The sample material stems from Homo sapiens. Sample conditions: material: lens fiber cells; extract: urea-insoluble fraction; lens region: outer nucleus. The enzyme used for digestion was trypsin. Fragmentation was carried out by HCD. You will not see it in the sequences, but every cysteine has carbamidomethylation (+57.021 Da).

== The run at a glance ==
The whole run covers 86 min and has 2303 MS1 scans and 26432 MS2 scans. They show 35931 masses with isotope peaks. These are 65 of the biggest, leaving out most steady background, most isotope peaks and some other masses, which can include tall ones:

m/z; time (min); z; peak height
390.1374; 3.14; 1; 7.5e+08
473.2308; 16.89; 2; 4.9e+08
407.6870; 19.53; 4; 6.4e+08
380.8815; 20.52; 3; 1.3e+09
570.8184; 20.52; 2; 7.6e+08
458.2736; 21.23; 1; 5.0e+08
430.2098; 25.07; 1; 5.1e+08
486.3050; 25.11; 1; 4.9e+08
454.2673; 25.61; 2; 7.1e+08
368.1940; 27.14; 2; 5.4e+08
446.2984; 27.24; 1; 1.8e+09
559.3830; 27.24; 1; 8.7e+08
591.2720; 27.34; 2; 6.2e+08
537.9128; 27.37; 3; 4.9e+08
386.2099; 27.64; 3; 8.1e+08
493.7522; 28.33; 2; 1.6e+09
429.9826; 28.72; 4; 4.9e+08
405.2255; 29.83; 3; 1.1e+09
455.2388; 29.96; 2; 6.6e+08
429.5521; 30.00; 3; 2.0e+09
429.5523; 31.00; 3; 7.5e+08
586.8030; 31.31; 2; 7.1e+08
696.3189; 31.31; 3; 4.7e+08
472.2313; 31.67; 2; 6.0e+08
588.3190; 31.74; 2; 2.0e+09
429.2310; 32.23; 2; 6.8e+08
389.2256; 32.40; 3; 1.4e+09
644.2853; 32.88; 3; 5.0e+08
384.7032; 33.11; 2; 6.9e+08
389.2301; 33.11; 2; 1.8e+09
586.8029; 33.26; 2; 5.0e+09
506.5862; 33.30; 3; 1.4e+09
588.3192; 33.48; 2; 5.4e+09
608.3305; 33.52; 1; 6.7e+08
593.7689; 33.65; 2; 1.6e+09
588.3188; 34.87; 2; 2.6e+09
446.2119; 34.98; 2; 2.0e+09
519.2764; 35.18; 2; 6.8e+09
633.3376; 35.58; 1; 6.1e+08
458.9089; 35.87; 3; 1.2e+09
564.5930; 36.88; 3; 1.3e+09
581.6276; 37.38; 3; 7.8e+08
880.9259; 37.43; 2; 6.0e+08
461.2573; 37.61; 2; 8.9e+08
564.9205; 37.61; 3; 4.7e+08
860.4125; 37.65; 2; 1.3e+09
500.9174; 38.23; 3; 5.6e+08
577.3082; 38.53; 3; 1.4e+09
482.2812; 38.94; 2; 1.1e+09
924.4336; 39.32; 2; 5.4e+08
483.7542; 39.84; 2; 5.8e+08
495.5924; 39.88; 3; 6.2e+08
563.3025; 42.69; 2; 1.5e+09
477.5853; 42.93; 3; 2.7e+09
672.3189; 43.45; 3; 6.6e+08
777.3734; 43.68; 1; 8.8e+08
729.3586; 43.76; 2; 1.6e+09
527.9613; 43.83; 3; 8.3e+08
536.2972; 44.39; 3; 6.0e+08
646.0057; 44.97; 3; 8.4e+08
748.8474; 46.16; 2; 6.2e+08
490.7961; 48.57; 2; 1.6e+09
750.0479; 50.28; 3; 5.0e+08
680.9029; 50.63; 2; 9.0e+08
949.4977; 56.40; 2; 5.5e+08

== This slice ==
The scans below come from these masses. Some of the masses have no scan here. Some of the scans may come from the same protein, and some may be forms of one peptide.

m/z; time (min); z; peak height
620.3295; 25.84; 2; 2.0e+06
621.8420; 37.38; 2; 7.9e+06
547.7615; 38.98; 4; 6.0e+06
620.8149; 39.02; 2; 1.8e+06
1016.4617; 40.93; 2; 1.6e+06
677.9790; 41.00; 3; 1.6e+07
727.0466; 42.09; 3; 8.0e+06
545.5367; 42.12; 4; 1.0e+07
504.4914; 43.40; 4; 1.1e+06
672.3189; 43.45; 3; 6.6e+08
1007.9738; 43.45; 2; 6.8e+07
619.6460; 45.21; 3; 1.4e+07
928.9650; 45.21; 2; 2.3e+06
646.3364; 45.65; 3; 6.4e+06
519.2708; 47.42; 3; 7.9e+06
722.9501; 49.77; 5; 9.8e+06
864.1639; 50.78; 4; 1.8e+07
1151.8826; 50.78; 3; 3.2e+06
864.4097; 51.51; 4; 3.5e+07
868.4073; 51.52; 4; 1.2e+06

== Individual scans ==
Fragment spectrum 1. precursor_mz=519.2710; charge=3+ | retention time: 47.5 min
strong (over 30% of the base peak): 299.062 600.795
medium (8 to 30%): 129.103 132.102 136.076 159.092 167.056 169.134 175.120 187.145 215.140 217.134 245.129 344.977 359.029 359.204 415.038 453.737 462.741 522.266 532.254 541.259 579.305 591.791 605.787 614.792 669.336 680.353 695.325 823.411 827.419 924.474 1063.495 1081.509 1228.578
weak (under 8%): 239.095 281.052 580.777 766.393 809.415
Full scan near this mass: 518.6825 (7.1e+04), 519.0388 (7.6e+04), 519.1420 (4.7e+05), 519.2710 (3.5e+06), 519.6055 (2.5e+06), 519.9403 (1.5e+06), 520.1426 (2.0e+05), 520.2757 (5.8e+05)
Fragment annotation:
132.102 → y1
695.325 → b5
1081.509 → b9
541.259 → b9(2+)
1228.578 → b10
614.792 → b10(2+)
1063.495 → b9-H2O
532.254 → b9-H2O(2+)
605.787 → b10-H2O(2+)
159.092 → immonium W
Assignment: DKQWHLEGSFPVL 75%

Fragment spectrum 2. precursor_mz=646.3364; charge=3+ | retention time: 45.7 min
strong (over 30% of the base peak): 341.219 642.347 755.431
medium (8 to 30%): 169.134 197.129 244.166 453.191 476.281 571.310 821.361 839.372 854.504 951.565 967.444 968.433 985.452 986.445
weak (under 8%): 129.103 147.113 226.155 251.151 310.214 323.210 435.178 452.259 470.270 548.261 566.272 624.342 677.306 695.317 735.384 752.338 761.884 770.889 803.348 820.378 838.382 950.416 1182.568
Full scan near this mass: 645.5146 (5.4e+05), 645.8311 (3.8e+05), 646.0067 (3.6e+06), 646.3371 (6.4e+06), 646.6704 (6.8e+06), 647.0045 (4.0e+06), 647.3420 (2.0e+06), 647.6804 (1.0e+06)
Fragment annotation:
147.113 → y1
244.166 → y2
341.219 → y3
571.310 → y5
642.347 → y6
755.431 → y7
854.504 → y8
951.565 → y9
476.281 → y9(2+)
453.191 → b3
566.272 → b4
695.317 → b5
752.338 → b6
839.372 → b7
986.445 → b8
1182.568 → b10
129.103 → y1-H2O
226.155 → y2-H2O
323.210 → y3-H2O
624.342 → y6-H2O
435.178 → b3-H2O
548.261 → b4-H2O
677.306 → b5-H2O
821.361 → b7-H2O
968.433 → b8-H2O
169.134 → internal PV-CO
197.129 → internal PV
251.151 → internal HL
310.214 → internal PVL
Assignment: Q(+0.98)WHLEGSFPVLATEPPK 99%

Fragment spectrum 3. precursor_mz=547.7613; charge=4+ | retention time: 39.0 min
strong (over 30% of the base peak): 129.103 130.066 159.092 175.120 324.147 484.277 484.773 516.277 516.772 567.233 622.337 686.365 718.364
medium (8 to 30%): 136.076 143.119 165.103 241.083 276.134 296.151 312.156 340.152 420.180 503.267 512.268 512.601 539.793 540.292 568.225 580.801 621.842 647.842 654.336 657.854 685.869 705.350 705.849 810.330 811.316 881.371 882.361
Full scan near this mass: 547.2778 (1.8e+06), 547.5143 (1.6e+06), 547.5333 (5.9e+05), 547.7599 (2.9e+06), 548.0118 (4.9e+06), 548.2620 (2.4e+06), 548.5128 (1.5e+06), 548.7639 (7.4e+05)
Fragment annotation:
175.120 → y1
516.277 → y8(2+)
580.801 → y9(2+)
654.336 → y10(2+)
718.364 → y12(2+)
324.147 → b2
567.233 → b4
810.330 → b6
881.371 → b7
484.277 → y8-CH4SO(2+)
622.337 → y10-CH4SO(2+)
686.365 → y12-CH4SO(2+)
420.180 → b3-H2O
296.151 → a2
276.134 → internal GAF
159.092 → immonium W
Assignment: HWNEWGAFQ(+0.98)PQM(+15.99)QSLRR 35%; or HWNEWGAFQPQM(+15.99)Q(+0.98)SLRR 20%; or HWNEWGAFQPQ(+0.98)M(+15.99)QSLRR 15%

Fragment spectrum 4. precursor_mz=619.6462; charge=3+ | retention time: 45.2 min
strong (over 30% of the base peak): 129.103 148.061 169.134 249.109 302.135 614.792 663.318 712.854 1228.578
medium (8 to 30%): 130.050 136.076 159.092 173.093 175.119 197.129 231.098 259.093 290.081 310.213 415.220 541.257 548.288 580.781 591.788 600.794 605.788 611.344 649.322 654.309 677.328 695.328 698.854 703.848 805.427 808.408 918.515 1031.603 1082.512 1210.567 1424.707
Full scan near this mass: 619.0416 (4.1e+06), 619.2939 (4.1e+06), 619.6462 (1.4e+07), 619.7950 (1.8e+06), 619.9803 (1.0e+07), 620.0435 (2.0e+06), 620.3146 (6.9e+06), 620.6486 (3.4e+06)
Fragment annotation:
148.061 → y1
249.109 → y2
695.328 → b5
808.408 → b6
541.257 → b9(2+)
1228.578 → b10
614.792 → b10(2+)
663.318 → b11(2+)
1424.707 → b12
712.854 → b12(2+)
130.050 → y1-H2O
231.098 → y2-H2O
302.135 → y3-H2O
415.220 → y4-H2O
611.344 → y6-H2O
1210.567 → b10-H2O
605.788 → b10-H2O(2+)
654.309 → b11-H2O(2+)
703.848 → b12-H2O(2+)
169.134 → internal PV-CO
173.093 → internal AT
197.129 → internal PV
310.213 → internal PVL
159.092 → immonium W
Assignment: DKQWHLEGSFPVLATE 99%

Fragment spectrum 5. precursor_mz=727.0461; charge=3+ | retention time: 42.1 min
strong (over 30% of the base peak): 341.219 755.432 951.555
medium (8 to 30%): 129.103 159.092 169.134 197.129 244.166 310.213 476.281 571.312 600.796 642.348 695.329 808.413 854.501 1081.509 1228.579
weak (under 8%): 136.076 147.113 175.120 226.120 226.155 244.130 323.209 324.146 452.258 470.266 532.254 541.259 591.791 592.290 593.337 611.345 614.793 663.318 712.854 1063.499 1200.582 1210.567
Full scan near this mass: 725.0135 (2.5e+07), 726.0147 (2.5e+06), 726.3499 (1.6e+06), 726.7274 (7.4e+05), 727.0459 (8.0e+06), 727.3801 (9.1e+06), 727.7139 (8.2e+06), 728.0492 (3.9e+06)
Compared with scan 4, the neutral mass is about 322.20 Da heavier. Recurring here: scan 4's b5, b6, b9(2+), b10, b10(2+), b11(2+) and b12(2+). Shifted by that mass: scan 4's y1 to 470.266 (y4 here), y2 to 571.312 (y5 here).
Fragment annotation:
147.113 → y1
244.166 → y2
341.219 → y3
470.266 → y4
571.312 → y5
642.348 → y6
755.432 → y7
854.501 → y8
951.555 → y9
476.281 → y9(2+)
593.337 → y11(2+)
244.130 → b2
695.329 → b5
808.413 → b6
1081.509 → b9
541.259 → b9(2+)
1228.579 → b10
614.793 → b10(2+)
663.318 → b11(2+)
712.854 → b12(2+)
129.103 → y1-H2O
226.155 → y2-H2O
323.209 → y3-H2O
226.120 → b2-H2O
1063.499 → b9-H2O
532.254 → b9-H2O(2+)
1210.567 → b10-H2O
1200.582 → a10
169.134 → internal PV-CO
197.129 → internal PV
310.213 → internal PVL
324.146 → internal WH
611.345 → internal PVLATE
159.092 → immonium W
Assignment: DKQWHLEGSFPVLATEPPK 99%

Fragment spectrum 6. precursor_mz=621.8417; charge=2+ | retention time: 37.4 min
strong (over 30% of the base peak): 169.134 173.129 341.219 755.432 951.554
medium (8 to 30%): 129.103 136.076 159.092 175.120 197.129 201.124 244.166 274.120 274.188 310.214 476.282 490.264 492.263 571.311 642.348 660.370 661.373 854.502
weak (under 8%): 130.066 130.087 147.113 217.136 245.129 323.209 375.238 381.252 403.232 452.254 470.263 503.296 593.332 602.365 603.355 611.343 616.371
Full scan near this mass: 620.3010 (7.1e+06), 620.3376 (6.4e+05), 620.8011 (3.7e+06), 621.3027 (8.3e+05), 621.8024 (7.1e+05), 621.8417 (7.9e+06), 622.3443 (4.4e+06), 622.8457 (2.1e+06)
Relative to scan 5, the neutral mass is about 936.45 Da lighter. Recurring here: scan 5's y4, y5, y6, y7, y8, y9, y9(2+) and y11(2+).
Fragment annotation:
147.113 → y1
244.166 → y2
341.219 → y3
470.263 → y4
571.311 → y5
642.348 → y6
755.432 → y7
854.502 → y8
951.554 → y9
476.282 → y9(2+)
593.332 → y11(2+)
129.103 → y1-H2O
130.087 → y1-NH3
323.209 → y3-H2O
452.254 → y4-H2O
274.120 → b3-H2O
169.134 → internal PV-CO
197.129 → internal PV
217.136 → internal FP-CO
245.129 → internal FP
310.214 → internal PVL
381.252 → internal PVLA
611.343 → internal PVLATE
Assignment: GSFPVLATEPPK 99%

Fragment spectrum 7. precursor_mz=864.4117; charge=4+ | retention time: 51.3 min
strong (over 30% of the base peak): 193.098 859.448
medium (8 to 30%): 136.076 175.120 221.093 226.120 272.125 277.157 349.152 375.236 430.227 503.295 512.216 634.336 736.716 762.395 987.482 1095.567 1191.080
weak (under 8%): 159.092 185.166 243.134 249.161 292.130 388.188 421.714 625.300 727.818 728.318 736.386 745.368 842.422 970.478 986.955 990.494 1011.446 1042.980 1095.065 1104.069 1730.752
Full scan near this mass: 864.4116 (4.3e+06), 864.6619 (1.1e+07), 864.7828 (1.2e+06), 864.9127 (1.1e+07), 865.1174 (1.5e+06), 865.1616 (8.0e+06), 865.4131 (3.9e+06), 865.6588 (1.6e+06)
Fragment annotation:
175.120 → y1
375.236 → y3
503.295 → y4
634.336 → y5
762.395 → y6
859.448 → y7
430.227 → y7(2+)
221.093 → b2
349.152 → b3
512.216 → b4
625.300 → b5
745.368 → y6-NH3
842.422 → y7-NH3
421.714 → y7-NH3(2+)
970.478 → y8-NH3
193.098 → a2
226.120 → internal QP
243.134 → internal LE
249.161 → internal YL-CO
277.157 → internal YL
292.130 → internal YQ
136.076 → immonium Y
159.092 → immonium W
Assignment: GYQYLLEPGDFRHWN(+0.98)EWGAFQPQMQSLR 25%; or GYQYLLEPGDFRHWNEWGAFQ(+0.98)PQMQSLR 10%

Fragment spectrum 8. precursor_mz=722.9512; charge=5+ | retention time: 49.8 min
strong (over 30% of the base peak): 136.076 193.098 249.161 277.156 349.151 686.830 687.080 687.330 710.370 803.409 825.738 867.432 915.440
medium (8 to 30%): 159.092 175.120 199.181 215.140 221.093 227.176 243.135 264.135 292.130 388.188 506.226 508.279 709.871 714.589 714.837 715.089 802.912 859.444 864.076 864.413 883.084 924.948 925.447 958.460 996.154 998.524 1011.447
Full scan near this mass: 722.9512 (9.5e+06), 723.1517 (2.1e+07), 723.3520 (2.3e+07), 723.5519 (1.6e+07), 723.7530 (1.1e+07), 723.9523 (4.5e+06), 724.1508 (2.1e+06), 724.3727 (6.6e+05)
Fragment annotation:
175.120 → y1
508.279 → y8(2+)
709.871 → y12(2+)
802.912 → y13(2+)
924.948 → y15(2+)
825.738 → y19(3+)
864.076 → y20(3+)
883.084 → y21(3+)
915.440 → y22(3+)
958.460 → y23(3+)
996.154 → y24(3+)
221.093 → b2
349.151 → b3
867.432 → b7
998.524 → y8-NH3
193.098 → a2
199.181 → internal LL-CO
215.140 → internal LE-CO
227.176 → internal LL
243.135 → internal LE
249.161 → internal YL-CO
264.135 → internal YQ-CO
277.156 → internal YL
292.130 → internal YQ
136.076 → immonium Y
159.092 → immonium W
710.370 → y12(2+)+i
803.409 → y13(2+)+i
864.413 → y20(3+)+i
925.447 → y15(2+)+i
Assignment: GYQYLLEPGDFRHWN(+0.98)EWGAFQPQMQSLRR 65%; or GYQYLLEPGDFRHWNEWGAFQ(+0.98)PQMQSLRR 10%

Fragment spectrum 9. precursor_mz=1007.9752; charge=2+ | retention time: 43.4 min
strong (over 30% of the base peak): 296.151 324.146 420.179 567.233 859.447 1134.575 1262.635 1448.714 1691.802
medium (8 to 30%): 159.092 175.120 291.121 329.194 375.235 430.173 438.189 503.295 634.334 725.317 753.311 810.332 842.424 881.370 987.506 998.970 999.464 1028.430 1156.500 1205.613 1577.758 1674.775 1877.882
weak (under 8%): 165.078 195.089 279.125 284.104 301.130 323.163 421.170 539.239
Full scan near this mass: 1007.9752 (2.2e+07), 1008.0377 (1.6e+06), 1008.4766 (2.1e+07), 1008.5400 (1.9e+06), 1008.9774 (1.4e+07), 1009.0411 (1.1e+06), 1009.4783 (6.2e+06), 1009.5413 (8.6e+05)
Fragment annotation:
175.120 → y1
375.235 → y3
503.295 → y4
634.334 → y5
859.447 → y7
987.506 → y8
1134.575 → y9
1205.613 → y10
1262.635 → y11
1448.714 → y12
1577.758 → y13
1691.802 → y14
1877.882 → y15
324.146 → b2
438.189 → b3
567.233 → b4
753.311 → b5
810.332 → b6
881.370 → b7
1156.500 → b9
842.424 → y7-NH3
1674.775 → y14-NH3
420.179 → b3-H2O
296.151 → a2
539.239 → a4
725.317 → a5
998.970 → p-H2O(2+)
999.464 → p-NH3(2+)
301.130 → internal WN
430.173 → internal WNE
159.092 → immonium W
Assignment: HWNEWGAFQPQMQSLR 99%

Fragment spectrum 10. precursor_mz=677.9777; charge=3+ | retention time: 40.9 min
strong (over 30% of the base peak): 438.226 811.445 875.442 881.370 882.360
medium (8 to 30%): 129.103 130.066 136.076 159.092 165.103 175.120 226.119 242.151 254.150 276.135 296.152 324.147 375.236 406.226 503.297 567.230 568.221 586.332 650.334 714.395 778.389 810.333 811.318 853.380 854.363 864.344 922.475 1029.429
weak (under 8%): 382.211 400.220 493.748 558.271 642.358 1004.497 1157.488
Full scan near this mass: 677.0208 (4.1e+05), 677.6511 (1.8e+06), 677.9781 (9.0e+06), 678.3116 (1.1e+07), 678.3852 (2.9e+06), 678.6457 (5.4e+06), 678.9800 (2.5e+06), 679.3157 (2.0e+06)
Relative to scan 9, the neutral mass is about 16.98 Da heavier. Shared peaks include scan 9's b2, y1, y3 and y4.
Fragment annotation:
175.120 → y1
375.236 → y3
503.297 → y4
650.334 → y5
778.389 → y6
875.442 → y7
438.226 → y7(2+)
324.147 → b2
568.221 → b4
811.318 → b6
882.360 → b7
1029.429 → b8
1157.488 → b9
586.332 → y5-CH4SO
714.395 → y6-CH4SO
811.445 → y7-CH4SO
406.226 → y7-CH4SO(2+)
493.748 → y8-NH3(2+)
864.344 → b7-H2O
296.152 → a2
854.363 → a7
226.119 → internal QP
276.135 → internal FQ
159.092 → immonium W
Assignment: HWN(+0.98)EWGAFQPQM(+15.99)QSLR 90%

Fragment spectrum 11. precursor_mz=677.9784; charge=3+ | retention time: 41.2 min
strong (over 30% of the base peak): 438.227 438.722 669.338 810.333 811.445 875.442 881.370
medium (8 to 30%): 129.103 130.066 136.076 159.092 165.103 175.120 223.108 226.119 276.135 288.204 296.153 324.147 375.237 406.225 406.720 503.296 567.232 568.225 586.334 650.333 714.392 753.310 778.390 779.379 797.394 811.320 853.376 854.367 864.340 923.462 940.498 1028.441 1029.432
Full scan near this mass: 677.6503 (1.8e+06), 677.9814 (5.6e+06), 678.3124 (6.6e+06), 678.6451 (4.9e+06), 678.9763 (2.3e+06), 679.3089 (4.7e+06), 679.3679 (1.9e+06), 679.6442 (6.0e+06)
Same precursor as scan 10 and at about the same time. A modification may sit on another residue here, which would move the fragments between the two sites. The peaks in common include that scan's b2, y1, y3, y4, y5, y6, y7 and y7(2+).
Fragment annotation:
175.120 → y1
288.204 → y2
375.237 → y3
503.296 → y4
650.333 → y5
778.390 → y6
875.442 → y7
438.227 → y7(2+)
324.147 → b2
567.232 → b4
753.310 → b5
810.333 → b6
881.370 → b7
1028.441 → b8
586.334 → y5-CH4SO
714.392 → y6-CH4SO
811.445 → y7-CH4SO
406.225 → y7-CH4SO(2+)
864.340 → b7-NH3
296.153 → a2
853.376 → a7
226.119 → internal PQ
276.135 → internal GAF
159.092 → immonium W
Assignment: HWNEWGAFQ(+0.98)PQM(+15.99)QSLR 90%

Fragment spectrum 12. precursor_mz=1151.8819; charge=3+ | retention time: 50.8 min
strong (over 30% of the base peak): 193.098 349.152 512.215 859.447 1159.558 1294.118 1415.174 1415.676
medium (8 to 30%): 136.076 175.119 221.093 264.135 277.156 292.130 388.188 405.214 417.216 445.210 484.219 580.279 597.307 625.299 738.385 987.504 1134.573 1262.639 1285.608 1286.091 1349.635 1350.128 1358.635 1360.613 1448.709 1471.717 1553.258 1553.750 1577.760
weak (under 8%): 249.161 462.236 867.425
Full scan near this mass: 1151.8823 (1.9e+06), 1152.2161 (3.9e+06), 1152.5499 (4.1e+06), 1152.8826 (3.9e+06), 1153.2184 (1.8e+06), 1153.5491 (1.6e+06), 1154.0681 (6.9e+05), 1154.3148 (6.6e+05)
Relative to scan 9, this peptide measures about 1438.69 Da heavier. Recurring here: that scan's y1, y7, y8, y9, y11, y12 and y13.
Fragment annotation:
175.119 → y1
859.447 → y7
987.504 → y8
1134.573 → y9
1262.639 → y11
1448.709 → y12
1577.760 → y13
1159.558 → y18(2+)
1294.118 → y21(2+)
1358.635 → y22(2+)
1415.174 → y23(2+)
1471.717 → y24(2+)
1553.258 → y25(2+)
221.093 → b2
349.152 → b3
512.215 → b4
625.299 → b5
738.385 → b6
867.425 → b7
1285.608 → y21-NH3(2+)
1349.635 → y22-H2O(2+)
1350.128 → y22-NH3(2+)
193.098 → a2
484.219 → a4
597.307 → a5
249.161 → internal YL-CO
264.135 → internal YQ-CO
277.156 → internal YL
292.130 → internal YQ
405.214 → internal QYL
136.076 → immonium Y
1415.676 → y23(2+)+i
1553.750 → y25(2+)+i
Assignment: GYQYLLEPGDFRHWNEWGAFQPQMQSLR 99%

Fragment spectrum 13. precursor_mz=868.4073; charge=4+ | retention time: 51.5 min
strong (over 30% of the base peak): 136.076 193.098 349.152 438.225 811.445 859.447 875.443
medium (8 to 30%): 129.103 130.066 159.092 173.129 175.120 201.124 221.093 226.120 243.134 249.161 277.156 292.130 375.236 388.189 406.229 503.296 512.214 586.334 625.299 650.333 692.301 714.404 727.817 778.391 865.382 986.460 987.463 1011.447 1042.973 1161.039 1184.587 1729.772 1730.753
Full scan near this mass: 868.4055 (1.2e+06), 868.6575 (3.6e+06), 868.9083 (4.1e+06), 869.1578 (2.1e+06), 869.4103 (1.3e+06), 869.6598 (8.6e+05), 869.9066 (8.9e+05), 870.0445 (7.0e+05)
Fragment annotation:
175.120 → y1
375.236 → y3
503.296 → y4
650.333 → y5
778.391 → y6
875.443 → y7
438.225 → y7(2+)
221.093 → b2
349.152 → b3
512.214 → b4
625.299 → b5
586.334 → y5-CH4SO
811.445 → y7-CH4SO
406.229 → y7-CH4SO(2+)
193.098 → a2
173.129 → internal SL-CO
201.124 → internal SL
226.120 → internal QP
243.134 → internal LE
249.161 → internal YL-CO
277.156 → internal YL
292.130 → internal YQ
136.076 → immonium Y
159.092 → immonium W
Assignment: GYQYLLEPGDFRHWN(+0.98)EWGAFQPQM(+15.99)QSLR 25%; or GYQYLLEPGDFRHWNEWGAFQ(+0.98)PQM(+15.99)QSLR 10%

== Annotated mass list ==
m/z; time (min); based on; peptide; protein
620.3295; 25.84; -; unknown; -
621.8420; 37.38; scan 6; GSFPVLATEPPK; CRYBB1
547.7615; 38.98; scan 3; HWNEWGAFQ(+0.98)PQM(+15.99)QSLRR (only a guess); CRYBB1, if the peptide is right
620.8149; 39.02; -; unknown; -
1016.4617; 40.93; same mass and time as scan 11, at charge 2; HWNEWGAFQ(+0.98)PQM(+15.99)QSLR; CRYBB1
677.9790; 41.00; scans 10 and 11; HWN(+0.98)EWGAFQPQM(+15.99)QSLR; CRYBB1
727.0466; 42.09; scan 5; DKQWHLEGSFPVLATEPPK; CRYBB1
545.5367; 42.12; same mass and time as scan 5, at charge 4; DKQWHLEGSFPVLATEPPK; CRYBB1
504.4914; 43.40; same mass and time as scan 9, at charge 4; HWNEWGAFQPQMQSLR; CRYBB1
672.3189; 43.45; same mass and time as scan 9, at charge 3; HWNEWGAFQPQMQSLR; CRYBB1
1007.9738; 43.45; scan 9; HWNEWGAFQPQMQSLR; CRYBB1
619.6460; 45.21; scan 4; DKQWHLEGSFPVLATE; CRYBB1
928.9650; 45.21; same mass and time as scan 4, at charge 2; DKQWHLEGSFPVLATE; CRYBB1
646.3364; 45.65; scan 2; Q(+0.98)WHLEGSFPVLATEPPK; CRYBB1
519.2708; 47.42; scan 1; DKQWHLEGSFPVL (uncertain); CRYBB1, if the peptide is right
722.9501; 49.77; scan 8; GYQYLLEPGDFRHWN(+0.98)EWGAFQPQMQSLRR (uncertain); CRYBB1, if the peptide is right
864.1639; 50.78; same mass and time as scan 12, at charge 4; GYQYLLEPGDFRHWNEWGAFQPQMQSLR; CRYBB1
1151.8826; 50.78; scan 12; GYQYLLEPGDFRHWNEWGAFQPQMQSLR; CRYBB1
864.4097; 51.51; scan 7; GYQYLLEPGDFRHWN(+0.98)EWGAFQPQMQSLR (only a guess); CRYBB1, if the peptide is right
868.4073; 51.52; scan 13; GYQYLLEPGDFRHWN(+0.98)EWGAFQPQM(+15.99)QSLR (only a guess); CRYBB1, if the peptide is right

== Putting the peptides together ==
- Scans 2, 4, 5, 6, 9, 10, 11 and 12: 6 peptides of Beta-crystallin B1 (CRYBB1, P53674). These scans cover residues 203-230 and 234-252 of its 252 residues. Scans 1, 3, 7, 8 and 13 may belong here too.